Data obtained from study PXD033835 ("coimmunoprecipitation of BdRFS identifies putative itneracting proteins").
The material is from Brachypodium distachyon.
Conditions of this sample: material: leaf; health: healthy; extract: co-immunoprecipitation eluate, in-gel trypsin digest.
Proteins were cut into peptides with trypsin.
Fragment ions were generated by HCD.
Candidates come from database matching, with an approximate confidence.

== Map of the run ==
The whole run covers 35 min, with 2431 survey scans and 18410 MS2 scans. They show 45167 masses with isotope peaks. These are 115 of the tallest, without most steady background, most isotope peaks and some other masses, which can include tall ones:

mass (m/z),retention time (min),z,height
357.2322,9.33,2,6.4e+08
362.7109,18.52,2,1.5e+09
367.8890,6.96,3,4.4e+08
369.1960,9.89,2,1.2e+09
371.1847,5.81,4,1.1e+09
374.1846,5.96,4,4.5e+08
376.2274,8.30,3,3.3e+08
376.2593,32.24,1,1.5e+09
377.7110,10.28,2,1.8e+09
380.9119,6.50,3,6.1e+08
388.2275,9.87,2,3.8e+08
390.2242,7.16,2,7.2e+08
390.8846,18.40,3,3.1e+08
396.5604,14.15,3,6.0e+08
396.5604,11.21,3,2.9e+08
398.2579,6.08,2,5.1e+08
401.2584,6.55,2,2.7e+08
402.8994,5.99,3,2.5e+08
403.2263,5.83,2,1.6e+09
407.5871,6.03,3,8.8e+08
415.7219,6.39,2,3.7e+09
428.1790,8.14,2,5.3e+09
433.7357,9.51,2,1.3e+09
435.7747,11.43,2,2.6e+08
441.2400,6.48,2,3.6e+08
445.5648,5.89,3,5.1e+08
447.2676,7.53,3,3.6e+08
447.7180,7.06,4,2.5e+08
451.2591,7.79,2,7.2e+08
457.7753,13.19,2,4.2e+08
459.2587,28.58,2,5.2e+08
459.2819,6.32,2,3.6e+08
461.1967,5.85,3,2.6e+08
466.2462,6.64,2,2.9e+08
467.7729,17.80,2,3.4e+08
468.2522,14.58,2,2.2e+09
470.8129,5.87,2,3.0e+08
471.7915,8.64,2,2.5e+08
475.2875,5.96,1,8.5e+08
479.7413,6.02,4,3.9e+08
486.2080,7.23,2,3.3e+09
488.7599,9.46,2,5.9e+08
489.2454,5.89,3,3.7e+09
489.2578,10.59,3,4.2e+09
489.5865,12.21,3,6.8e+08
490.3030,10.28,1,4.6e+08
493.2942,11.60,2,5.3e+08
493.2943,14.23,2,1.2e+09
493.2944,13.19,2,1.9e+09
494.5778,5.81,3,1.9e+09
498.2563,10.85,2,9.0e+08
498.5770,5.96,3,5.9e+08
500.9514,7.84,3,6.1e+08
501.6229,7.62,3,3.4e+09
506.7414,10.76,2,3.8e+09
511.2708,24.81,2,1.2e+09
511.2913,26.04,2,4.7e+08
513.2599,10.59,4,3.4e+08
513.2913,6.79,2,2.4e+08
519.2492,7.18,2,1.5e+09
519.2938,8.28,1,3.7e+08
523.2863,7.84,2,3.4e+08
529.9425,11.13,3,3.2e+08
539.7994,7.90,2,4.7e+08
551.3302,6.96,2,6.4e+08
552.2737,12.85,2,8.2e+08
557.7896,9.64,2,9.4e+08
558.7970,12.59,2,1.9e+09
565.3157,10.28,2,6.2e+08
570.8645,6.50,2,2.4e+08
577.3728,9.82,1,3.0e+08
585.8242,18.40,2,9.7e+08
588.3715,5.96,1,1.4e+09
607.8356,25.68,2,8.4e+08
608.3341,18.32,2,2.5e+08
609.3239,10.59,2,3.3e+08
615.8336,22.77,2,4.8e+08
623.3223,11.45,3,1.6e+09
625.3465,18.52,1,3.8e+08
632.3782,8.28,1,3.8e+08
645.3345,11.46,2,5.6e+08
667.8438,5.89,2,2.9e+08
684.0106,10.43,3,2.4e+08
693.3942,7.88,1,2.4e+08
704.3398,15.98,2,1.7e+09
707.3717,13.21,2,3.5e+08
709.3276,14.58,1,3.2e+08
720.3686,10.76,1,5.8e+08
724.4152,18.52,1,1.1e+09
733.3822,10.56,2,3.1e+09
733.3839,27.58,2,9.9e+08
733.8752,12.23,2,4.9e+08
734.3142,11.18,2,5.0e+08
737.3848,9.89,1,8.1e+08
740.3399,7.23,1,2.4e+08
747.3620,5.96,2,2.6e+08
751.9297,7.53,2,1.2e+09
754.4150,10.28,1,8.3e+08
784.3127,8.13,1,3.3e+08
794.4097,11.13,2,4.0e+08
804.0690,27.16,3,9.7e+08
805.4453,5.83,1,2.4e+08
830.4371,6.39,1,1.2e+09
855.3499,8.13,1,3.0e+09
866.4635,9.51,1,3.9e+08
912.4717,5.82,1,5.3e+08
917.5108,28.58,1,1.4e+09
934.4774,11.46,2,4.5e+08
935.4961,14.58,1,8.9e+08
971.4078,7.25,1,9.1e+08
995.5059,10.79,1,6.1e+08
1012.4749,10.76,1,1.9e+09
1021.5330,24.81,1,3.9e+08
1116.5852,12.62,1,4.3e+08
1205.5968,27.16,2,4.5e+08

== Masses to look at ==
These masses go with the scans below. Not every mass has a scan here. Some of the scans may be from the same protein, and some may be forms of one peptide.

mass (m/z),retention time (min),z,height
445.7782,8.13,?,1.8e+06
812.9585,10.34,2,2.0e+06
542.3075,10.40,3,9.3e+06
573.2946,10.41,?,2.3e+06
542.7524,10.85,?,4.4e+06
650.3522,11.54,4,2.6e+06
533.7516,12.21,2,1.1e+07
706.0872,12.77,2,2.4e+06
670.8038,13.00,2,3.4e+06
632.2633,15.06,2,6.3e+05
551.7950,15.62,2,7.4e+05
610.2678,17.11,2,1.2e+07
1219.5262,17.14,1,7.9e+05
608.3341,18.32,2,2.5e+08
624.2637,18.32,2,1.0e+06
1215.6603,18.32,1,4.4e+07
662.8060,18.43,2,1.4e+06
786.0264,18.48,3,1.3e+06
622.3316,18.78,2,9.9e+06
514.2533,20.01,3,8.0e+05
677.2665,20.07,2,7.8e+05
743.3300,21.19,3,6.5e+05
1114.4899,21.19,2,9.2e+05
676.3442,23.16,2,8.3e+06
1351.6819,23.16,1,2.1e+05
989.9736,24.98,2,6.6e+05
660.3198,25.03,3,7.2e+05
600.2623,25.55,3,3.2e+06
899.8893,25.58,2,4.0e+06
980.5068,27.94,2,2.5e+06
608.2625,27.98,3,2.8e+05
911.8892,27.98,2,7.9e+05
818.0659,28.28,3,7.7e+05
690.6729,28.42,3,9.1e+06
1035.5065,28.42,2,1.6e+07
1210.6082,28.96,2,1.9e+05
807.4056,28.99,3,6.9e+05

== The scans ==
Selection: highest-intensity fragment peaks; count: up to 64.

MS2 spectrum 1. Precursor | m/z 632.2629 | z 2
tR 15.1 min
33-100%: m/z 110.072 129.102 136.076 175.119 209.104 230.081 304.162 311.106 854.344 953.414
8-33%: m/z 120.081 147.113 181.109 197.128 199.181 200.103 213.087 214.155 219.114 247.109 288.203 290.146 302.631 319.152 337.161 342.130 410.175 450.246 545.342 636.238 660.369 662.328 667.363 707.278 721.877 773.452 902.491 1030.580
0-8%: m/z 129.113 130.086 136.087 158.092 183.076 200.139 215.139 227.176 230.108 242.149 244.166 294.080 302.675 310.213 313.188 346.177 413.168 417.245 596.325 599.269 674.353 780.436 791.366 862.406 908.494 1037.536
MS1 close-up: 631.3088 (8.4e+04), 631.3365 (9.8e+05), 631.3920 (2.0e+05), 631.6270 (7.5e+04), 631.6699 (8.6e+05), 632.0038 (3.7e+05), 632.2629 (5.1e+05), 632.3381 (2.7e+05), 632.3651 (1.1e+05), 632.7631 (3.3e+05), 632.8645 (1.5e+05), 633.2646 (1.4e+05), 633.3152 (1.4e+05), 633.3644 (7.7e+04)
Peptide: YM(ox)VFAC(cam)ADS(fo)R
How sure: 0.90
From: Carbonic anhydrase (LOC100834303, A0A0Q3ISW1)
Peaks accounted for:
* 175.119 = y1 +R
* 290.146 = y2 +S(fo)
* 636.238 = y5 +C(cam)AD
* 707.278 = y6 +A
* 854.344 = y7 +F
* 953.414 = y8 +V
* 311.106 = b2 +YM(ox)
* 410.175 = b3 +V
* 158.092 = y1-NH3
* 247.109 = b2-CH4SO
* 346.177 = b3-CH4SO
* 120.081 = immonium F
* 129.113 = immonium R
* 136.076 = immonium Y

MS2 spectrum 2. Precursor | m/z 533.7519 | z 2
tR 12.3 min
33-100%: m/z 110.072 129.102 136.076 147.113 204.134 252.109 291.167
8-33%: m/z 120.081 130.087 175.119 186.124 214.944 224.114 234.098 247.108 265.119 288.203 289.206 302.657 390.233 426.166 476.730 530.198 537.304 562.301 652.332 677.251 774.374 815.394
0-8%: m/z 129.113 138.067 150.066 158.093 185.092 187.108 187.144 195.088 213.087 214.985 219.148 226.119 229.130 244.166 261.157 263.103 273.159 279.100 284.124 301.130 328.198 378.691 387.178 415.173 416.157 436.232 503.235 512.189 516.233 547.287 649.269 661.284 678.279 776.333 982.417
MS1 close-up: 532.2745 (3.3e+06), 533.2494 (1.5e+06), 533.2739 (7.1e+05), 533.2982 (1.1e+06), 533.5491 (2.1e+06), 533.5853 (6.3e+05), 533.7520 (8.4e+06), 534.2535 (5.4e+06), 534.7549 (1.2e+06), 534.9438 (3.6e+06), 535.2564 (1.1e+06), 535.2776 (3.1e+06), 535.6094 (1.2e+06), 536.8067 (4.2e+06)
Peptide: GGHYDFVSGK
How sure: 0.99
From: Carbonic anhydrase (LOC100834303, A0A0Q3ISW1)
Peaks accounted for:
* 147.113 = y1 +K
* 204.134 = y2 +G
* 291.167 = y3 +S
* 390.233 = y4 +V
* 537.304 = y5 +F
* 652.332 = y6 +D
* 815.394 = y7 +Y
* 476.730 = y8^2 +H
* 252.109 = b3 +GGH
* 415.173 = b4 +Y
* 530.198 = b5 +D
* 776.333 = b7 +FV
* 129.102 = y1-H2O
* 130.087 = y1-NH3
* 186.124 = y2-H2O
* 187.108 = y2-NH3
* 273.159 = y3-H2O
* 234.098 = b3-H2O
* 512.189 = b5-H2O
* 224.114 = a3
* 387.178 = a4
* 195.088 = int GH
* 263.103 = int DF
* 279.100 = int YD
* 301.130 = int HY
* 416.157 = int HYD
* 426.166 = int YDF
* 110.072 = immonium H
* 120.081 = immonium F
* 136.076 = immonium Y

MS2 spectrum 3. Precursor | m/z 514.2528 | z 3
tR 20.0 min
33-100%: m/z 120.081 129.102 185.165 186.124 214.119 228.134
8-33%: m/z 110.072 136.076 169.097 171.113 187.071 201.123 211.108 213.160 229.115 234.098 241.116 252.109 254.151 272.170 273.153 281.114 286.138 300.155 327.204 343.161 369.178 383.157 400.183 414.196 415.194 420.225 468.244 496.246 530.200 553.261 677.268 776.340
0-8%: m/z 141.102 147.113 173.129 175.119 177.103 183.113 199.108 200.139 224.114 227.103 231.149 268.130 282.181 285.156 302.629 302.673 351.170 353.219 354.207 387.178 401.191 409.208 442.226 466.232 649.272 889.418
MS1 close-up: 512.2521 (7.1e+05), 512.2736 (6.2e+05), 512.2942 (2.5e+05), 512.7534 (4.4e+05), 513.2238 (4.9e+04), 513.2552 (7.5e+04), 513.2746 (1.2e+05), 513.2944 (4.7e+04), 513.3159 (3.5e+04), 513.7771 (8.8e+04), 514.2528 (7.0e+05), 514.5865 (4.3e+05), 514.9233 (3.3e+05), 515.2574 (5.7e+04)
Peptide: LVGGHYDFVSGKFD
How sure: 0.85
From: Carbonic anhydrase (LOC100834303, A0A0Q3ISW1)
Peaks accounted for:
* 281.114 = y2 +FD
* 409.208 = y3 +K
* 466.232 = y4 +G
* 553.261 = y5 +S
* 213.160 = b2 +LV
* 327.204 = b4 +GG
* 889.418 = b8
* 268.130 = y5-H2O^2
* 185.165 = a2
* 214.119 = int VGG
* 252.109 = int GGH
* 420.225 = int SGKF
* 110.072 = immonium H
* 120.081 = immonium F
* 136.076 = immonium Y

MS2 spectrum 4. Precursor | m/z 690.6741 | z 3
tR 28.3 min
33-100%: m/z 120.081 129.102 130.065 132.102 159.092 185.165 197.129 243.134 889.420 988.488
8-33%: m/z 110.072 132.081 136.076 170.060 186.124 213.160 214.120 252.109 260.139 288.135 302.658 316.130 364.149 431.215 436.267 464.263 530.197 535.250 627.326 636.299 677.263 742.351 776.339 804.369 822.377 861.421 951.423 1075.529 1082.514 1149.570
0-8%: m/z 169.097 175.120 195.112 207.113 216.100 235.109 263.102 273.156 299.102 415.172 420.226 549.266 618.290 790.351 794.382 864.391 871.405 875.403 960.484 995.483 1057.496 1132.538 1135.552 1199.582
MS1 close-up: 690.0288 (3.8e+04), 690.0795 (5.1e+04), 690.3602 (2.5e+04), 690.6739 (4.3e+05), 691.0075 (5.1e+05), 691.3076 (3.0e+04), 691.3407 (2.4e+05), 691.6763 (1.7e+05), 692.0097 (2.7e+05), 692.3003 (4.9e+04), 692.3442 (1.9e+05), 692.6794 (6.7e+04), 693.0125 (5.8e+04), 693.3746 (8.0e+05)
Compared with scan 3, the neutral mass is about 529.26 Da heavier. Shared peaks include that scan's b2 and b8. Shifted by that mass: scan 3's y4 to 995.483 (y8 here), y5 to 1082.514 (y9 here).
Peptide: LVGGHYDFVSGKFDTWEL
How sure: 0.99
From: Carbonic anhydrase (LOC100834303, A0A0Q3ISW1)
Peaks accounted for:
* 132.102 = y1 +L
* 995.483 = y8
* 1082.514 = y9 +S
* 213.160 = b2 +LV
* 464.263 = b5 +GGH
* 627.326 = b6 +Y
* 742.351 = b7 +D
* 889.420 = b8 +F
* 988.488 = b9 +V
* 1075.529 = b10 +S
* 1132.538 = b11 +G
* 243.134 = y2-H2O
* 871.405 = b8-H2O
* 185.165 = a2
* 436.267 = a5
* 861.421 = a8
* 186.124 = int GK
* 214.120 = int VGG
* 235.109 = int DF-CO
* 252.109 = int GGH
* 260.139 = int TW-CO
* 263.102 = int DF
* 273.156 = int SGK
* 288.135 = int TW
* 316.130 = int WE
* 364.149 = int FDT
* 415.172 = int GGHY
* 420.226 = int SGKF
* 110.072 = immonium H
* 120.081 = immonium F
* 136.076 = immonium Y
* 159.092 = immonium W

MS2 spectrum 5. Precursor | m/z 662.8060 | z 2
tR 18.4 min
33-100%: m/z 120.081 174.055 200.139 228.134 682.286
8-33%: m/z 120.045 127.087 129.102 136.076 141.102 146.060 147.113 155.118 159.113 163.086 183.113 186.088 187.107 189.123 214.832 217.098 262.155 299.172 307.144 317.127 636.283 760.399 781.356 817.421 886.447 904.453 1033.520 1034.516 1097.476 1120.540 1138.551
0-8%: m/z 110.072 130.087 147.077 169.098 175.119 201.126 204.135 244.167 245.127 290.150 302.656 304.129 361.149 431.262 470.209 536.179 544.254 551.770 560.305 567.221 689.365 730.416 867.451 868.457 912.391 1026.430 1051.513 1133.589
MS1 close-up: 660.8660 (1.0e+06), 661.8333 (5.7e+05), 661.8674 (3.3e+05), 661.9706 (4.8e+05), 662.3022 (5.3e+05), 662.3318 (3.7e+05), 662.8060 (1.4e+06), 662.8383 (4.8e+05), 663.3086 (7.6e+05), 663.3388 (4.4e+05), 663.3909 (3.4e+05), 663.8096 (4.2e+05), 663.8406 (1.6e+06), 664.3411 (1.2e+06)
Peptide: NIANMVPS(fo)YC(cam)K
How sure: 0.90
From: Carbonic anhydrase (LOC100834303, A0A0Q3ISW1)
Peaks accounted for:
* 147.113 = y1 +K
* 307.144 = y2 +C(cam)
* 470.209 = y3 +Y
* 682.286 = y5 +PS(fo)
* 781.356 = y6 +V
* 912.391 = y7 +M
* 1026.430 = y8 +N
* 1097.476 = y9 +A
* 228.134 = b2 +NI
* 299.172 = b3 +A
* 544.254 = b5 +NM
* 129.102 = y1-H2O
* 130.087 = y1-NH3
* 567.221 = y4-H2O
* 200.139 = a2
* 317.127 = int ANM
* 536.179 = int PS(fo)YC(cam)
* 136.076 = immonium Y

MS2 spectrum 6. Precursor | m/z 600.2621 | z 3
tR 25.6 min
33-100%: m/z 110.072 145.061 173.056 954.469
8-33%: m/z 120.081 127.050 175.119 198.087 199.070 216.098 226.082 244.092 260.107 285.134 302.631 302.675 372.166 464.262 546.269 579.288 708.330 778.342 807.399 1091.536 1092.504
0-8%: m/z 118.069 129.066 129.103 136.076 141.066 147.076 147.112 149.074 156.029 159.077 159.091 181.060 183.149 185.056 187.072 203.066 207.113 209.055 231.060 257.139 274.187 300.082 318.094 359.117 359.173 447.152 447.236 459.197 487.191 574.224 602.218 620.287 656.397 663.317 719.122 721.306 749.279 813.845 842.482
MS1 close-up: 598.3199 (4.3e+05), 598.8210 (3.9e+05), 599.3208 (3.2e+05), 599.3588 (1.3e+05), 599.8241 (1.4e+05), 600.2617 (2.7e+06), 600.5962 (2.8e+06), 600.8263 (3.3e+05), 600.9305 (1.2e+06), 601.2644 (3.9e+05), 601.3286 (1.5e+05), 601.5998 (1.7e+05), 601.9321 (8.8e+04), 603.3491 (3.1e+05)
Peptide: DGADDSFHFVEDW(kyn)VR
How sure: 0.90
From: Carbonic anhydrase (LOC100834303, A0A0Q3ISW1)
Peaks accounted for:
* 175.119 = y1 +R
* 274.187 = y2 +V
* 464.262 = y3 +W(kyn)
* 579.288 = y4 +D
* 708.330 = y5 +E
* 807.399 = y6 +V
* 954.469 = y7 +F
* 1091.536 = y8 +H
* 546.269 = y8^2
* 663.317 = y10^2 +SF
* 778.342 = y12^2 +DD
* 173.056 = b2 +DG
* 244.092 = b3 +A
* 359.117 = b4 +D
* 447.236 = y3-NH3
* 226.082 = b3-H2O
* 145.061 = a2
* 216.098 = a3
* 129.066 = int GA
* 159.077 = int AD-CO
* 185.056 = int DS-H2O
* 187.072 = int AD
* 203.066 = int DS
* 231.060 = int DD
* 257.139 = int FH-CO
* 285.134 = int FH
* 300.082 = int DDS-H2O
* 318.094 = int DDS
* 372.166 = int SFH
* 487.191 = int DSFH
* 110.072 = immonium H
* 120.081 = immonium F
* 159.091 = immonium W

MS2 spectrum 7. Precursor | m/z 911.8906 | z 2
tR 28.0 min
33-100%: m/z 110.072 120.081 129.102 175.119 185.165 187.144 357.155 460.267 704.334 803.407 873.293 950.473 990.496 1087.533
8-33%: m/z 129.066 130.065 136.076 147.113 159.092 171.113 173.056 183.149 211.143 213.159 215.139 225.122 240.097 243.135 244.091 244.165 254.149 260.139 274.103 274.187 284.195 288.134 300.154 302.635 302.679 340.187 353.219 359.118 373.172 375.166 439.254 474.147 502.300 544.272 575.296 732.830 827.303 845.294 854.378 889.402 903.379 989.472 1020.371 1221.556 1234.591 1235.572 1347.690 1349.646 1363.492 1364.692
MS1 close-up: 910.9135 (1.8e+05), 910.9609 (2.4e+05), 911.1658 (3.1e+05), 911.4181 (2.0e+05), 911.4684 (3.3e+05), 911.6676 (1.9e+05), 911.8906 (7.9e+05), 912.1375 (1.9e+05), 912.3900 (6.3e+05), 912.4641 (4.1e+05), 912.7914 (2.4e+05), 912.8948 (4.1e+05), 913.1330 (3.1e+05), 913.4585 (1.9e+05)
Relative to scan 6, this peptide measures about 24.00 Da heavier. Shared peaks include scan 6's b2, b3, b4, y1 and y2.
Peptide: DGADDS(fo)FHFVEDWVR
How sure: 0.90
From: Carbonic anhydrase (LOC100834303, A0A0Q3ISW1)
Peaks accounted for:
* 175.119 = y1 +R
* 274.187 = y2 +V
* 460.267 = y3 +W
* 575.296 = y4 +D
* 704.334 = y5 +E
* 803.407 = y6 +V
* 950.473 = y7 +F
* 1087.533 = y8 +H
* 544.272 = y8^2
* 1234.591 = y9 +F
* 1349.646 = y10 +S(fo)
* 732.830 = y11^2 +D
* 854.378 = y14^2 +GAD
* 173.056 = b2 +DG
* 244.091 = b3 +A
* 359.118 = b4 +D
* 474.147 = b5 +D
* 873.293 = b8 +S(fo)FH
* 1020.371 = b9 +F
* 1363.492 = b12 +VED
* 903.379 = precursor-NH3^2
* 129.066 = int GA
* 110.072 = immonium H
* 120.081 = immonium F
* 159.092 = immonium W

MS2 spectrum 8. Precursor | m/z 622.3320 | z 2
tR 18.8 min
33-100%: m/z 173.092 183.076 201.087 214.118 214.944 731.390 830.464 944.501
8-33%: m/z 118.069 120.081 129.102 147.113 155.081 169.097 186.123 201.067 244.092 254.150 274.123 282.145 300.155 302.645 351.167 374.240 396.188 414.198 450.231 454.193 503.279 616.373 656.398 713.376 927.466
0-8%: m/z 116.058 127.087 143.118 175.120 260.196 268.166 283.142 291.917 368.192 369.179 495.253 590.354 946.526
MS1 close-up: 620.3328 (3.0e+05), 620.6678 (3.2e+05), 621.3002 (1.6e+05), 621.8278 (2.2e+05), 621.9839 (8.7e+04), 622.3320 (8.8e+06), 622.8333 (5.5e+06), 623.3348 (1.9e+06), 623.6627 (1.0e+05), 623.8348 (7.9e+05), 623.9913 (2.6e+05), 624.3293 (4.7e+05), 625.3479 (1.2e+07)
Peptide: EAVNVS(fo)LENLK
How sure: 0.90
From: Carbonic anhydrase (LOC100834303, A0A0Q3ISW1)
Peaks accounted for:
* 147.113 = y1 +K
* 260.196 = y2 +L
* 374.240 = y3 +N
* 503.279 = y4 +E
* 616.373 = y5 +L
* 731.390 = y6 +S(fo)
* 830.464 = y7 +V
* 944.501 = y8 +N
* 201.087 = b2 +EA
* 300.155 = b3 +V
* 414.198 = b4 +N
* 129.102 = y1-H2O
* 713.376 = y6-H2O
* 927.466 = y8-NH3
* 183.076 = b2-H2O
* 282.145 = b3-H2O
* 396.188 = b4-H2O
* 495.253 = b5-H2O
* 173.092 = a2
* 186.123 = int VN-CO
* 214.118 = int VN
* 244.092 = int EN

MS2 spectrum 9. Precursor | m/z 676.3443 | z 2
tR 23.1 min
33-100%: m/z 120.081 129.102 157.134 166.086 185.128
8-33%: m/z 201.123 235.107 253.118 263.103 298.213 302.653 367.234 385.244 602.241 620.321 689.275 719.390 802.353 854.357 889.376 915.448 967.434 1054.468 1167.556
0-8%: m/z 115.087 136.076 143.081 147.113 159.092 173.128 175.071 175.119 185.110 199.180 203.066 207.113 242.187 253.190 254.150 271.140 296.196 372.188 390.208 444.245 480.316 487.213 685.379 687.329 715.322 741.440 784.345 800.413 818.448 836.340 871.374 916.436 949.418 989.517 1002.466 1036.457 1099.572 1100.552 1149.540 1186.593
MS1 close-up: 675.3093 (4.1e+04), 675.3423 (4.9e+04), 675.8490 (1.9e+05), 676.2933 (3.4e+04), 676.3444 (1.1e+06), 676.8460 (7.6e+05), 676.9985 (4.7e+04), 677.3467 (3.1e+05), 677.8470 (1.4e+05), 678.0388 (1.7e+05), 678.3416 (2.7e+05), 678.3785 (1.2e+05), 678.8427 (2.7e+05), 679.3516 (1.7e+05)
Peptide: ALLSLKDGADDSF
How sure: 0.99
From: Carbonic anhydrase (LOC100834303, A0A0Q3ISW1)
Peaks accounted for:
* 166.086 = y1 +F
* 253.118 = y2 +S
* 854.357 = y8
* 967.434 = y9 +L
* 1054.468 = y10 +S
* 1167.556 = y11 +L
* 185.128 = b2 +AL
* 298.213 = b3 +L
* 385.244 = b4 +S
* 1099.572 = b11
* 1186.593 = b12 +S
* 235.107 = y2-H2O
* 836.340 = y8-H2O
* 949.418 = y9-H2O
* 1036.457 = y10-H2O
* 1149.540 = y11-H2O
* 367.234 = b4-H2O
* 480.316 = b5-H2O
* 157.134 = a2
* 173.128 = int LS-CO
* 175.071 = int DS-CO
* 201.123 = int LS
* 203.066 = int DS
* 242.187 = int LK
* 372.188 = int KDGA
* 444.245 = int SLKD
* 120.081 = immonium F

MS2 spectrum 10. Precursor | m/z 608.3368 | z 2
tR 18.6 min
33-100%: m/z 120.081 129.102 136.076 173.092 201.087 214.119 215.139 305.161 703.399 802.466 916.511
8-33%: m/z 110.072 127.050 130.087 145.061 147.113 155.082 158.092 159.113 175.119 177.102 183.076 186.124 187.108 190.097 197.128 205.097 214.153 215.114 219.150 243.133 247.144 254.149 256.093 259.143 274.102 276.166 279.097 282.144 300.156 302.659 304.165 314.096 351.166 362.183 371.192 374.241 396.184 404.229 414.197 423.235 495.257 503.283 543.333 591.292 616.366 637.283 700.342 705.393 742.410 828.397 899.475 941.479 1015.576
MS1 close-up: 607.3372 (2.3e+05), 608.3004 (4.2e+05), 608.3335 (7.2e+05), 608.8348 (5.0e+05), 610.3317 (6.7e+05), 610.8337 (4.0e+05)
Against scan 8, the neutral mass is about 27.99 Da lighter. Shared peaks include that scan's b2, b3, b4, y1, y3, y4 and y5. Shifted by that mass: scan 8's y6 to 703.399, y7 to 802.466, y8 to 916.511.
Peptide: EAVNVSLENLK
How sure: 0.99
From: Carbonic anhydrase (LOC100834303, A0A0Q3ISW1)
Peaks accounted for:
* 147.113 = y1 +K
* 374.241 = y3 +NL
* 503.283 = y4 +E
* 616.366 = y5 +L
* 703.399 = y6 +S
* 802.466 = y7 +V
* 916.511 = y8 +N
* 1015.576 = y9 +V
* 201.087 = b2 +EA
* 300.156 = b3 +V
* 414.197 = b4 +N
* 129.102 = y1-H2O
* 130.087 = y1-NH3
* 183.076 = b2-H2O
* 282.144 = b3-H2O
* 396.184 = b4-H2O
* 495.257 = b5-H2O
* 173.092 = a2

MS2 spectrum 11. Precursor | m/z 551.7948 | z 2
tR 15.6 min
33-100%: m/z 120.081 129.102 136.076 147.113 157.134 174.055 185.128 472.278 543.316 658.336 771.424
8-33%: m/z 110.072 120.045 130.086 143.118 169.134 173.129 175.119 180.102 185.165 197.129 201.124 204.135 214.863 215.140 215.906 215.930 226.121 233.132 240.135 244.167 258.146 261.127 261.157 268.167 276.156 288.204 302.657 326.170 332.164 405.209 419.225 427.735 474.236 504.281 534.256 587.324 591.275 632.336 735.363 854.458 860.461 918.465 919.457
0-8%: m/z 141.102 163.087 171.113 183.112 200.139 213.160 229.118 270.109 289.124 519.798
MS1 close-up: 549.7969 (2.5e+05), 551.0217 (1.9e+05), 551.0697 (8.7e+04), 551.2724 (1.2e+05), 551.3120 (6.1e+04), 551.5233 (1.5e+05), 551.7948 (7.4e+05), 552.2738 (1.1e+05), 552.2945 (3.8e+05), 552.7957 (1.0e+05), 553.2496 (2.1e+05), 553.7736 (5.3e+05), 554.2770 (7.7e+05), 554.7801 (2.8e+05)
Peptide: ALM(ox)LDAPVEK
How sure: 0.99
From: S5 DRBM domain-containing protein (LOC100822310, I1GLW2)
Peaks accounted for:
* 147.113 = y1 +K
* 276.156 = y2 +E
* 472.278 = y4 +PV
* 543.316 = y5 +A
* 658.336 = y6 +D
* 771.424 = y7 +L
* 918.465 = y8 +M(ox)
* 185.128 = b2 +AL
* 332.164 = b3 +M(ox)
* 129.102 = y1-H2O
* 130.086 = y1-NH3
* 258.146 = y2-H2O
* 854.458 = y8-CH4SO
* 268.167 = b3-CH4SO
* 157.134 = a2
* 519.798 = precursor-CH4SO^2
* 326.170 = int PVE

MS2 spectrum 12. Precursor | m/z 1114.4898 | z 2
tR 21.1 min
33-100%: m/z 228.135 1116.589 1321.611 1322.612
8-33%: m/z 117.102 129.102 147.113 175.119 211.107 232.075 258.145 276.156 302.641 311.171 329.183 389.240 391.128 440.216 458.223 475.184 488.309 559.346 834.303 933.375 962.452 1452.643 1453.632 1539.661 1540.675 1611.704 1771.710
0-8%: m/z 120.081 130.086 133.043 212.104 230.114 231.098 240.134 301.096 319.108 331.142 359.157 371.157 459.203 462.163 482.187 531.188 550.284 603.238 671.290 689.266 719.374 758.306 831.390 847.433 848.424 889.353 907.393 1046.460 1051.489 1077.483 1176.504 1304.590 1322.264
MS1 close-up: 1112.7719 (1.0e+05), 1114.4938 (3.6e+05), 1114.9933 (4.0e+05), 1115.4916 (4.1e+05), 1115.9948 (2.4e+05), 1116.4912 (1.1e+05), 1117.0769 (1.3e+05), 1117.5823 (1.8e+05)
Peptide: VQTEC(cam)ASMPFDDQC(cam)AVLEK
How sure: 0.99
From: Carbonic anhydrase (LOC100834303, A0A0Q3ISW1)
Peaks accounted for:
* 147.113 = y1 +K
* 276.156 = y2 +E
* 389.240 = y3 +L
* 488.309 = y4 +V
* 559.346 = y5 +A
* 719.374 = y6 +C(cam)
* 847.433 = y7 +Q
* 962.452 = y8 +D
* 1077.483 = y9 +D
* 1321.611 = y11 +PF
* 1452.643 = y12 +M
* 228.135 = b2 +VQ
* 329.183 = b3 +T
* 458.223 = b4 +E
* 129.102 = y1-H2O
* 130.086 = y1-NH3
* 258.145 = y2-H2O
* 1304.590 = y11-NH3
* 211.107 = b2-NH3
* 311.171 = b3-H2O
* 440.216 = b4-H2O
* 671.290 = b6-H2O
* 758.306 = b7-H2O
* 889.353 = b8-H2O
* 212.104 = int QT-H2O
* 230.114 = int QT
* 231.098 = int TE
* 232.075 = int C(cam)A
* 301.096 = int C(cam)AS-H2O
* 319.108 = int C(cam)AS
* 331.142 = int C(cam)AV
* 359.157 = int QTE
* 391.128 = int TEC(cam)
* 459.203 = int QC(cam)AV
* 462.163 = int TEC(cam)A
* 475.184 = int PFDD
* 603.238 = int PFDDQ
* 120.081 = immonium F
* 133.043 = immonium C(cam)
* 1322.612 = y11 isotope

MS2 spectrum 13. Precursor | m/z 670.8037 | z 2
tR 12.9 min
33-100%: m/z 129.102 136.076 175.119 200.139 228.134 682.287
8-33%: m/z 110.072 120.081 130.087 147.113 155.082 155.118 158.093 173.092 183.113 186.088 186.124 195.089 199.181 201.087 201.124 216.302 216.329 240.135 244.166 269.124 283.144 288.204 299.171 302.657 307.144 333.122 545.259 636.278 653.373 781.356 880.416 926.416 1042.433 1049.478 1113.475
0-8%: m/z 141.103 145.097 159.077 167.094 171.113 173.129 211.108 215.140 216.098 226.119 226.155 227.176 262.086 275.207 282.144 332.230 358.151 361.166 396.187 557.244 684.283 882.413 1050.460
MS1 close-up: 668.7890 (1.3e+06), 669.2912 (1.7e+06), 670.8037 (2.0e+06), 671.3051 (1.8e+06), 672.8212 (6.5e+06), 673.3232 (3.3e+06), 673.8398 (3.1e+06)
Relative to scan 5, the neutral mass is about 16.00 Da heavier. Recurring here: scan 5's b2, b3, y1, y2, y5 and y6. Shifted by that mass: that scan's y8 to 1042.433, y9 to 1113.475.
Peptide: NIANM(ox)VPS(fo)YC(cam)K
How sure: 0.85
From: Carbonic anhydrase (LOC100834303, A0A0Q3ISW1)
Peaks accounted for:
* 147.113 = y1 +K
* 307.144 = y2 +C(cam)
* 682.287 = y5 +PS(fo)Y
* 781.356 = y6 +V
* 1042.433 = y8 +NM(ox)
* 1113.475 = y9 +A
* 557.244 = y9^2
* 228.134 = b2 +NI
* 299.171 = b3 +A
* 129.102 = y1-H2O
* 130.087 = y1-NH3
* 1049.478 = y9-CH4SO
* 211.108 = b2-NH3
* 282.144 = b3-NH3
* 396.187 = b4-NH3
* 200.139 = a2
* 333.122 = int ANM(ox)
* 136.076 = immonium Y

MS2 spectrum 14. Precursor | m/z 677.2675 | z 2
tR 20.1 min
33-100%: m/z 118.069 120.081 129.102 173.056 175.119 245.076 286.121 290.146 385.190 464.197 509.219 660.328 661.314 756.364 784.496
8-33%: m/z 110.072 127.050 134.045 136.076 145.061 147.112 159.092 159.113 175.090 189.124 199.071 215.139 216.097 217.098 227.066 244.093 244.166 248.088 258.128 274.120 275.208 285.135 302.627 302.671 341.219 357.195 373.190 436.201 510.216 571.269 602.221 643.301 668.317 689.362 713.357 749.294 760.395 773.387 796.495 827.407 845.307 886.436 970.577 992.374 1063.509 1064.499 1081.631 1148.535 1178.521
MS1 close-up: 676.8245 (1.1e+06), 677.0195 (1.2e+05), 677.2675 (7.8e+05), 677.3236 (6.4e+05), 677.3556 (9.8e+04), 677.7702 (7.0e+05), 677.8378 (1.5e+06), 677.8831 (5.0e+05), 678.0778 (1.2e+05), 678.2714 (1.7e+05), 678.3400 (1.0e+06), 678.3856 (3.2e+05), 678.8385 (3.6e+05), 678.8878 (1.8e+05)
Relative to scan 6, the neutral mass is about 445.24 Da lighter. Recurring here: scan 6's b2 and b3. Moved by the same mass: scan 6's y4 to 134.045 (y1 here), y7 to 509.219 (y4 here).
Peptide: DGADDSFHFVED
How sure: 0.60
From: Carbonic anhydrase (LOC100834303, A0A0Q3ISW1), if the peptide is right
Peaks accounted for:
* 134.045 = y1 +D
* 509.219 = y4 +FVE
* 173.056 = b2 +DG
* 244.093 = b3 +A
* 845.307 = b8
* 992.374 = b9 +F
* 245.076 = y2-H2O
* 145.061 = a2
* 216.097 = a3
* 110.072 = immonium H
* 120.081 = immonium F

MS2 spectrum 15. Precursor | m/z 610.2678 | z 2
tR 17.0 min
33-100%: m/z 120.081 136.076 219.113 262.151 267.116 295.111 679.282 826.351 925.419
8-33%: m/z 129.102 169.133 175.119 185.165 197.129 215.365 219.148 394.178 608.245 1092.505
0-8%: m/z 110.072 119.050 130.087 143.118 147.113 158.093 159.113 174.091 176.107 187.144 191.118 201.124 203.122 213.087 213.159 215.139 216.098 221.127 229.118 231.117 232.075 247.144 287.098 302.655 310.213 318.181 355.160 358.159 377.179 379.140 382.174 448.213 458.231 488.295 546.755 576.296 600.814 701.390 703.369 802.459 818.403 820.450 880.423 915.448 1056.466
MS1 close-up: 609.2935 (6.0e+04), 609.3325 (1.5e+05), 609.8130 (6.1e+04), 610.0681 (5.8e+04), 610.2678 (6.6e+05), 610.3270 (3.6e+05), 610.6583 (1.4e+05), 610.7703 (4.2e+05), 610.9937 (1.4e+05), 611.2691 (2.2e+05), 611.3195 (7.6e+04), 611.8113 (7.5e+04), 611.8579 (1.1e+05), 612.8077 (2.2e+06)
Peptide: YMVFAC(cam)ADSR
How sure: 0.99
From: Carbonic anhydrase (LOC100834303, A0A0Q3ISW1)
Peaks accounted for:
* 175.119 = y1 +R
* 262.151 = y2 +S
* 377.179 = y3 +D
* 448.213 = y4 +A
* 608.245 = y5 +C(cam)
* 679.282 = y6 +A
* 826.351 = y7 +F
* 925.419 = y8 +V
* 1056.466 = y9 +M
* 295.111 = b2 +YM
* 394.178 = b3 +V
* 158.093 = y1-NH3
* 267.116 = a2
* 191.118 = int FA-CO
* 203.122 = int MV-CO
* 219.113 = int FA
* 219.148 = int VF-CO
* 231.117 = int MV
* 232.075 = int AC(cam)
* 247.144 = int VF
* 318.181 = int VFA
* 120.081 = immonium F
* 136.076 = immonium Y

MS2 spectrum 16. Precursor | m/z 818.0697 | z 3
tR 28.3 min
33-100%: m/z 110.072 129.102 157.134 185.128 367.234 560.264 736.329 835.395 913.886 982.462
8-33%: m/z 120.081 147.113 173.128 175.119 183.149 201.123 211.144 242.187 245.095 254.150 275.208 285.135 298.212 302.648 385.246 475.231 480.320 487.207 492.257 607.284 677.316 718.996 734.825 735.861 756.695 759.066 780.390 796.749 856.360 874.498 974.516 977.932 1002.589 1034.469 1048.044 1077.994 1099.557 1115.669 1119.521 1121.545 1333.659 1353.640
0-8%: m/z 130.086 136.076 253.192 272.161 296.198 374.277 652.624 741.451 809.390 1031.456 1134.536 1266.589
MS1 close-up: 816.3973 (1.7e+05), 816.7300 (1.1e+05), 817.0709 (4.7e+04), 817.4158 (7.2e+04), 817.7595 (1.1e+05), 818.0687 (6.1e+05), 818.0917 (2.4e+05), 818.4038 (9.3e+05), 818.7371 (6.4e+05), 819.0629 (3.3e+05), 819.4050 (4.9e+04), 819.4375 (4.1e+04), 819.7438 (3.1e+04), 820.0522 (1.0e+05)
Compared with scan 9, this peptide measures about 1100.51 Da heavier. The peaks in common include scan 9's b2, b3, b4 and b11. Moved by the same mass: scan 9's y1 to 1266.589 (y9 here).
Peptide: ALLSLKDGADDSFHFVEDW(diox)VR
How sure: 0.90
From: Carbonic anhydrase (LOC100834303, A0A0Q3ISW1)
Peaks accounted for:
* 175.119 = y1 +R
* 492.257 = y3 +W(diox)V
* 607.284 = y4 +D
* 736.329 = y5 +E
* 835.395 = y6 +V
* 982.462 = y7 +F
* 1119.521 = y8 +H
* 560.264 = y8^2
* 1266.589 = y9 +F
* 677.316 = y10^2 +S
* 734.825 = y11^2 +D
* 913.886 = y15^2
* 977.932 = y16^2 +K
* 1034.469 = y17^2 +L
* 1077.994 = y18^2 +S
* 718.996 = y18^3
* 1134.536 = y19^2 +L
* 756.695 = y19^3
* 185.128 = b2 +AL
* 298.212 = b3 +L
* 385.246 = b4 +S
* 741.451 = b7 +LKD
* 1099.557 = b11
* 1333.659 = b13 +SF
* 735.861 = b14^2 +H
* 809.390 = b15^2 +F
* 475.231 = y3-NH3
* 367.234 = b4-H2O
* 480.320 = b5-H2O
* 157.134 = a2
* 173.128 = int LS-CO
* 201.123 = int LS
* 242.187 = int LK
* 285.135 = int FH
* 110.072 = immonium H
* 120.081 = immonium F

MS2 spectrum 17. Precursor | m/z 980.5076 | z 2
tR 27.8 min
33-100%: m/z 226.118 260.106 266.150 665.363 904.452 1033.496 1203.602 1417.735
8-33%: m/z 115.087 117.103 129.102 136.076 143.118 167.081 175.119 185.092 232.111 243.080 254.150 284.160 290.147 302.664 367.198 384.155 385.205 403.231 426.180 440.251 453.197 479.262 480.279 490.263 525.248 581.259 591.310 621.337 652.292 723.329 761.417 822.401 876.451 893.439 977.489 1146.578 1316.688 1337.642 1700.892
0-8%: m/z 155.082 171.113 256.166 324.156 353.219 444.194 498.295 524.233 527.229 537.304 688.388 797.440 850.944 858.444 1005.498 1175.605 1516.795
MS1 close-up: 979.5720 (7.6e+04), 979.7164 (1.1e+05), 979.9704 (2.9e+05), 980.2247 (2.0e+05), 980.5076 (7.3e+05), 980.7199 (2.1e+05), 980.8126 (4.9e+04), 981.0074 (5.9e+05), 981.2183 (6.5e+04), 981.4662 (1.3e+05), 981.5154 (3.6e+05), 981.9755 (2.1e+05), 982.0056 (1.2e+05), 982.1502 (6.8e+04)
Peptide: VC(cam)PSVTLGLEPGEAFT(fo)VR
How sure: 0.85
From: Carbonic anhydrase (LOC100834303, A0A0Q3ISW1)
Peaks accounted for:
* 175.119 = y1 +R
* 403.231 = y3 +T(fo)V
* 621.337 = y5 +AF
* 904.452 = y8 +PGE
* 1033.496 = y9 +E
* 1146.578 = y10 +L
* 1203.602 = y11 +G
* 1316.688 = y12 +L
* 1417.735 = y13 +T
* 1516.795 = y14 +V
* 1700.892 = y16 +PS
* 850.944 = y16^2
* 260.106 = b2 +VC(cam)
* 444.194 = b4 +PS
* 426.180 = b4-H2O
* 525.248 = b5-H2O
* 232.111 = a2
* 143.118 = int LG-CO
* 155.082 = int PG
* 167.081 = int PS-H2O
* 171.113 = int LG
* 185.092 = int PS
* 266.150 = int PSV-H2O
* 284.160 = int PSV
* 498.295 = int PSVTL

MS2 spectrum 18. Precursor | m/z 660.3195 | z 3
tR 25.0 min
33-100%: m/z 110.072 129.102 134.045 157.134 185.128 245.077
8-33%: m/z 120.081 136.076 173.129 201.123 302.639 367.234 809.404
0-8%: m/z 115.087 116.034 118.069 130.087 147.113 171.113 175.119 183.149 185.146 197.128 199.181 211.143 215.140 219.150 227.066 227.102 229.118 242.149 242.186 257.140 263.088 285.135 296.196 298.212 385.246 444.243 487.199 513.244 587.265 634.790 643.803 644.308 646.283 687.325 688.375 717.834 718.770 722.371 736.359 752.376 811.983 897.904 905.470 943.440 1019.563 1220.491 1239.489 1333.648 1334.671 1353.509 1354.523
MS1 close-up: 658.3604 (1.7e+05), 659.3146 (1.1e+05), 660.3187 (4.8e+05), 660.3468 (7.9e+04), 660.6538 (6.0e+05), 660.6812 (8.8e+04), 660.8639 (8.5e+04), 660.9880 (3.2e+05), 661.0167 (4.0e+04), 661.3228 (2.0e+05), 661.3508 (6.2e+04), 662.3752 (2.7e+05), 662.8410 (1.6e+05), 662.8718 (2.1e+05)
Relative to scan 9, the neutral mass is about 627.26 Da heavier. The peaks in common include that scan's b2, b3 and b4.
Peptide: ALLSLKDGADDSFHFVED
How sure: 0.85
From: Carbonic anhydrase (LOC100834303, A0A0Q3ISW1)
Peaks accounted for:
* 134.045 = y1 +D
* 263.088 = y2 +E
* 646.283 = y5 +HFV
* 1353.509 = y12
* 897.904 = y16^2
* 185.128 = b2 +AL
* 298.212 = b3 +L
* 385.246 = b4 +S
* 1333.648 = b13
* 809.404 = b15^2 +HF
* 116.034 = y1-H2O
* 245.077 = y2-H2O
* 1220.491 = y11-H2O
* 367.234 = b4-H2O
* 157.134 = a2
* 173.129 = int LS-CO
* 201.123 = int LS
* 229.118 = int VE
* 242.186 = int LK
* 257.140 = int FH-CO
* 285.135 = int FH
* 444.243 = int SLKD
* 513.244 = int HFVE
* 110.072 = immonium H
* 120.081 = immonium F
* 1354.523 = y12 isotope

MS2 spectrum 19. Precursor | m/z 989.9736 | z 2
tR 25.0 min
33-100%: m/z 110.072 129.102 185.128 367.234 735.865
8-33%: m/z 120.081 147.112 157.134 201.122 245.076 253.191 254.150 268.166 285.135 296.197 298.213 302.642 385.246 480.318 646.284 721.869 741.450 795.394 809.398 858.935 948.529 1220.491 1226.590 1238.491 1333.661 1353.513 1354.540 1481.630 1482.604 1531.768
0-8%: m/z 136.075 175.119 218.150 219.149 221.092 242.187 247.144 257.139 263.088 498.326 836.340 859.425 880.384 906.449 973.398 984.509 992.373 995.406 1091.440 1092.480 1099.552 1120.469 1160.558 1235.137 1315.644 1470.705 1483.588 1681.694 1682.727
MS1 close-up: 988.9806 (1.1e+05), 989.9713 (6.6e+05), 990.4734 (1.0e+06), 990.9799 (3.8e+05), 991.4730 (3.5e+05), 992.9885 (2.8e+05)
The same neutral mass as scan 18, in a different charge state and at about the same time. Shared peaks include that scan's b2, b3, b4, b13, b15^2, y2, y5 and y12.
Peptide: ALLSLKDGADDSFHFVED
How sure: 0.99
From: Carbonic anhydrase (LOC100834303, A0A0Q3ISW1)
Peaks accounted for:
* 263.088 = y2 +ED
* 646.284 = y5 +HFV
* 880.384 = y7 +SF
* 995.406 = y8 +D
* 1238.491 = y11 +GAD
* 1353.513 = y12 +D
* 1481.630 = y13 +K
* 185.128 = b2 +AL
* 298.213 = b3 +L
* 385.246 = b4 +S
* 498.326 = b5 +L
* 741.450 = b7 +KD
* 1099.552 = b11
* 1333.661 = b13 +SF
* 1470.705 = b14 +H
* 735.865 = b14^2
* 809.398 = b15^2 +F
* 858.935 = b16^2 +V
* 245.076 = y2-H2O
* 1220.491 = y11-H2O
* 367.234 = b4-H2O
* 480.318 = b5-H2O
* 1315.644 = b13-H2O
* 157.134 = a2
* 201.122 = int LS
* 219.149 = int FV-CO
* 242.187 = int LK
* 247.144 = int FV
* 257.139 = int FH-CO
* 285.135 = int FH
* 110.072 = immonium H
* 120.081 = immonium F

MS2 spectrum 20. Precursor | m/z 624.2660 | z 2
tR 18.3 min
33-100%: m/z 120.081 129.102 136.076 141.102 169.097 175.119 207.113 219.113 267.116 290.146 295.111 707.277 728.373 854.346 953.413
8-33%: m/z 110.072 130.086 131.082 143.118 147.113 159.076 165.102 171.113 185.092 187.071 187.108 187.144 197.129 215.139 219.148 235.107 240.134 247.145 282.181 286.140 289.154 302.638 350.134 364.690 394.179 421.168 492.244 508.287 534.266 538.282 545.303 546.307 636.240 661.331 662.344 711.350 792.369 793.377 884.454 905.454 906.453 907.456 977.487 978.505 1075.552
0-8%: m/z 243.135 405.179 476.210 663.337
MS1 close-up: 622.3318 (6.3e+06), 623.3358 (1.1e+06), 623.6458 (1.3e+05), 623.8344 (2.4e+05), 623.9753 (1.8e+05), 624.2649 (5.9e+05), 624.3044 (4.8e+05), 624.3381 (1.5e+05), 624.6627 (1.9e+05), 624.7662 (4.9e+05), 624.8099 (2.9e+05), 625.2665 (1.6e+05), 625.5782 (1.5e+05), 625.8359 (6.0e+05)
Against scan 1, the neutral mass is about 15.99 Da lighter. The peaks in common include that scan's y1, y2, y5, y6, y7 and y8. Shifted by that mass: scan 1's b2 to 295.111, b3 to 394.179.
Peptide: YMVFAC(cam)ADS(fo)R
How sure: 0.90
From: Carbonic anhydrase (LOC100834303, A0A0Q3ISW1)
Peaks accounted for:
* 175.119 = y1 +R
* 290.146 = y2 +S(fo)
* 476.210 = y4 +AD
* 636.240 = y5 +C(cam)
* 707.277 = y6 +A
* 854.346 = y7 +F
* 953.413 = y8 +V
* 295.111 = b2 +YM
* 394.179 = b3 +V
* 267.116 = a2
* 120.081 = immonium F
* 136.076 = immonium Y

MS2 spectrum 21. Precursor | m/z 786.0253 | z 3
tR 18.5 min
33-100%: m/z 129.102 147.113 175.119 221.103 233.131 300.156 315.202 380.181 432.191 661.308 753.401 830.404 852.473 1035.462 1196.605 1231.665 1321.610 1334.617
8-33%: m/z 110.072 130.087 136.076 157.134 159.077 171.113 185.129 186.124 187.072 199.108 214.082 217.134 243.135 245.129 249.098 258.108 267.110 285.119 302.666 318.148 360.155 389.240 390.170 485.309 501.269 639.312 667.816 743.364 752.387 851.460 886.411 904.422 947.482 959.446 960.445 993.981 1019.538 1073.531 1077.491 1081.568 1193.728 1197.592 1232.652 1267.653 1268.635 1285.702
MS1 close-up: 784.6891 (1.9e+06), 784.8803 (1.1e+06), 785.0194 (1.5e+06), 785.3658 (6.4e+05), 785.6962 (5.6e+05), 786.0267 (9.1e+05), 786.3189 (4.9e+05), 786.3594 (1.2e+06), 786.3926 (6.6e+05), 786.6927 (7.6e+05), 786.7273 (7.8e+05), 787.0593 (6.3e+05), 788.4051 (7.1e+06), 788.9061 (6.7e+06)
Relative to scan 12, the neutral mass is about 128.09 Da heavier. Recurring here: scan 12's y1, y3, y9 and y11.
Peptide: KVQTEC(cam)ASMPFDDQC(cam)AVLEK
How sure: 0.90
From: Carbonic anhydrase (LOC100834303, A0A0Q3ISW1)
Peaks accounted for:
* 147.113 = y1 +K
* 389.240 = y3 +LE
* 1077.491 = y9
* 1321.610 = y11 +PF
* 661.308 = y11^2
* 904.422 = b8
* 1035.462 = b9 +M
* 129.102 = y1-H2O
* 130.087 = y1-NH3
* 830.404 = y7-NH3
* 886.411 = b8-H2O

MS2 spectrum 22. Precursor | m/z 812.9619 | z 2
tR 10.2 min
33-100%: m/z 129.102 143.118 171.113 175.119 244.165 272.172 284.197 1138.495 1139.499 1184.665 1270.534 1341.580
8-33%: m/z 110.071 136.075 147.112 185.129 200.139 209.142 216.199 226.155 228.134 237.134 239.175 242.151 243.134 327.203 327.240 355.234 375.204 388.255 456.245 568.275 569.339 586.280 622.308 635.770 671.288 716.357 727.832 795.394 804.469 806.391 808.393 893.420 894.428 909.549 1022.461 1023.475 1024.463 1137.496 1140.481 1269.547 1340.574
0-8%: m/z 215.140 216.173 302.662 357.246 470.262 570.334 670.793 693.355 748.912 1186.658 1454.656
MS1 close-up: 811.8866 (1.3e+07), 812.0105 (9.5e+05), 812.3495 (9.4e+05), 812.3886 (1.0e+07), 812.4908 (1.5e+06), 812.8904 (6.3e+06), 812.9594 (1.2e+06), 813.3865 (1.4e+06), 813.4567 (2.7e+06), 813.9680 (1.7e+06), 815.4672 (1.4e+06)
Peptide: KPDVFEPLKAGQAPK
How sure: 0.90
From: Carbonic anhydrase (LOC100834303, A0A0Q3ISW1)
Peaks accounted for:
* 147.112 = y1 +K
* 244.165 = y2 +P
* 909.549 = y9
* 748.912 = y14^2
* 226.155 = b2 +KP
* 716.357 = b6
* 129.102 = y1-H2O
Probably co-isolated: GILAMDESNATC(cam)GKR (2+), giving b2 171.113, y1 175.119, b3 284.197, b4 355.234, y7 806.391, y8 893.420, y9 1022.461, y10 1137.496

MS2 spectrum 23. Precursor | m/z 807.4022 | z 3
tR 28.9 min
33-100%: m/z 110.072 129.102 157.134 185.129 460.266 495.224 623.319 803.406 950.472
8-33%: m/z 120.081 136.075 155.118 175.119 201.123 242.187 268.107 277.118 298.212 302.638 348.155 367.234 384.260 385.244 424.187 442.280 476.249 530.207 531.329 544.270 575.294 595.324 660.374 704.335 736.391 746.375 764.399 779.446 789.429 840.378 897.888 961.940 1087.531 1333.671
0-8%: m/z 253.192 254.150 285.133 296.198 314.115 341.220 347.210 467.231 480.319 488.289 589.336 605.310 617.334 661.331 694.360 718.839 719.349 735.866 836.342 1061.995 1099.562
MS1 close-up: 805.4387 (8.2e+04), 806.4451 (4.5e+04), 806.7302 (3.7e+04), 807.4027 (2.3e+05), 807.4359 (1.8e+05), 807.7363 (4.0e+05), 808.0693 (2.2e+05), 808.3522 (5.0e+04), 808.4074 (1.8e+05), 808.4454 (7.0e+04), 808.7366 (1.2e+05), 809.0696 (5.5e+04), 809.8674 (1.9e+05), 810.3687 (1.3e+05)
Relative to scan 16, the neutral mass is about 32.00 Da lighter. Shared peaks include that scan's b2, b3, b4, b11, b13, b14^2 and y1. Moved by the same mass: that scan's y3 to 460.266, y4 to 575.294, y5 to 704.335, y6 to 803.406, y7 to 950.472.
Peptide: ALLSLKDGADDSFHFVEDWVR
How sure: 0.99
From: Carbonic anhydrase (LOC100834303, A0A0Q3ISW1)
Peaks accounted for:
* 175.119 = y1 +R
* 460.266 = y3 +WV
* 575.294 = y4 +D
* 704.335 = y5 +E
* 803.406 = y6 +V
* 950.472 = y7 +F
* 1087.531 = y8 +H
* 544.270 = y8^2
* 718.839 = y11^2 +DSF
* 840.378 = y14^2 +GAD
* 897.888 = y15^2 +D
* 961.940 = y16^2 +K
* 1061.995 = y18^2 +SL
* 185.129 = b2 +AL
* 298.212 = b3 +L
* 385.244 = b4 +S
* 1099.562 = b11
* 1333.671 = b13 +SF
* 735.866 = b14^2 +H
* 467.231 = y7-NH3^2
* 367.234 = b4-H2O
* 480.319 = b5-H2O
* 157.134 = a2
* 201.123 = int LS
* 242.187 = int LK
* 285.133 = int FH
* 110.072 = immonium H
* 120.081 = immonium F

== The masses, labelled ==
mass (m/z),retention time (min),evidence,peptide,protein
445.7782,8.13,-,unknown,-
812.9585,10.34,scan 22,KPDVFEPLKAGQAPK,Carbonic anhydrase (A0A0Q3ISW1)
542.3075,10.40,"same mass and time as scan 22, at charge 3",KPDVFEPLKAGQAPK,Carbonic anhydrase (A0A0Q3ISW1)
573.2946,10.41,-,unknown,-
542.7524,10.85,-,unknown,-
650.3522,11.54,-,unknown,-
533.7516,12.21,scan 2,GGHYDFVSGK,Carbonic anhydrase (A0A0Q3ISW1)
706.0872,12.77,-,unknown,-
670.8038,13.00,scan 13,NIANM(ox)VPS(fo)YC(cam)K,Carbonic anhydrase (A0A0Q3ISW1)
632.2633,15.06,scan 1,YM(ox)VFAC(cam)ADS(fo)R,Carbonic anhydrase (A0A0Q3ISW1)
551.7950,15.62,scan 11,ALM(ox)LDAPVEK,S5 DRBM domain-containing protein (I1GLW2)
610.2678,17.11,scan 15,YMVFAC(cam)ADSR,Carbonic anhydrase (A0A0Q3ISW1)
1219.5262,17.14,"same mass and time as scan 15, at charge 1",YMVFAC(cam)ADSR,Carbonic anhydrase (A0A0Q3ISW1)
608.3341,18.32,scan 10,EAVNVSLENLK,Carbonic anhydrase (A0A0Q3ISW1)
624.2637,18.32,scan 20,YMVFAC(cam)ADS(fo)R,Carbonic anhydrase (A0A0Q3ISW1)
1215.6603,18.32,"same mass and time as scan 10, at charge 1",EAVNVSLENLK,Carbonic anhydrase (A0A0Q3ISW1)
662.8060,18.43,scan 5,NIANMVPS(fo)YC(cam)K,Carbonic anhydrase (A0A0Q3ISW1)
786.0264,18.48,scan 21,KVQTEC(cam)ASMPFDDQC(cam)AVLEK,Carbonic anhydrase (A0A0Q3ISW1)
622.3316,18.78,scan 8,EAVNVS(fo)LENLK,Carbonic anhydrase (A0A0Q3ISW1)
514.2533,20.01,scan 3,LVGGHYDFVSGKFD,Carbonic anhydrase (A0A0Q3ISW1)
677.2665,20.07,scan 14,DGADDSFHFVED (uncertain),"Carbonic anhydrase (A0A0Q3ISW1), if the peptide is right"
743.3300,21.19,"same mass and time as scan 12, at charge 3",VQTEC(cam)ASMPFDDQC(cam)AVLEK,Carbonic anhydrase (A0A0Q3ISW1)
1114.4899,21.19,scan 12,VQTEC(cam)ASMPFDDQC(cam)AVLEK,Carbonic anhydrase (A0A0Q3ISW1)
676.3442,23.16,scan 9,ALLSLKDGADDSF,Carbonic anhydrase (A0A0Q3ISW1)
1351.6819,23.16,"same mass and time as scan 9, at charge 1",ALLSLKDGADDSF,Carbonic anhydrase (A0A0Q3ISW1)
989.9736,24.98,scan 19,ALLSLKDGADDSFHFVED,Carbonic anhydrase (A0A0Q3ISW1)
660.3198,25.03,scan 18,ALLSLKDGADDSFHFVED,Carbonic anhydrase (A0A0Q3ISW1)
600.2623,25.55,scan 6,DGADDSFHFVEDW(kyn)VR,Carbonic anhydrase (A0A0Q3ISW1)
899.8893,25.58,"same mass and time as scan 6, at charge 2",DGADDSFHFVEDW(kyn)VR,Carbonic anhydrase (A0A0Q3ISW1)
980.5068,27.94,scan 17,VC(cam)PSVTLGLEPGEAFT(fo)VR,Carbonic anhydrase (A0A0Q3ISW1)
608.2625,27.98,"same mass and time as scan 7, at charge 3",DGADDS(fo)FHFVEDWVR,Carbonic anhydrase (A0A0Q3ISW1)
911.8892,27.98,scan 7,DGADDS(fo)FHFVEDWVR,Carbonic anhydrase (A0A0Q3ISW1)
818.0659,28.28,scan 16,ALLSLKDGADDSFHFVEDW(diox)VR,Carbonic anhydrase (A0A0Q3ISW1)
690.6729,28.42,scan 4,LVGGHYDFVSGKFDTWEL,Carbonic anhydrase (A0A0Q3ISW1)
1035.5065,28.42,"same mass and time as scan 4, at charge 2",LVGGHYDFVSGKFDTWEL,Carbonic anhydrase (A0A0Q3ISW1)
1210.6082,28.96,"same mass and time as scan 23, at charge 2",ALLSLKDGADDSFHFVEDWVR,Carbonic anhydrase (A0A0Q3ISW1)
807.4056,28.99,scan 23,ALLSLKDGADDSFHFVEDWVR,Carbonic anhydrase (A0A0Q3ISW1)

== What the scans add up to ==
- Scans 1, 2, 3, 4, 5, 6, 7, 8, 9, 10, 12, 13, 15, 16, 17, 18, 19, 20, 21, 22 and 23: 14 peptides of Carbonic anhydrase (LOC100834303, A0A0Q3ISW1). These scans cover residues 78-131, 166-186, 194-224 and 240-257 of its 257 residues. Scan 14 may belong here too.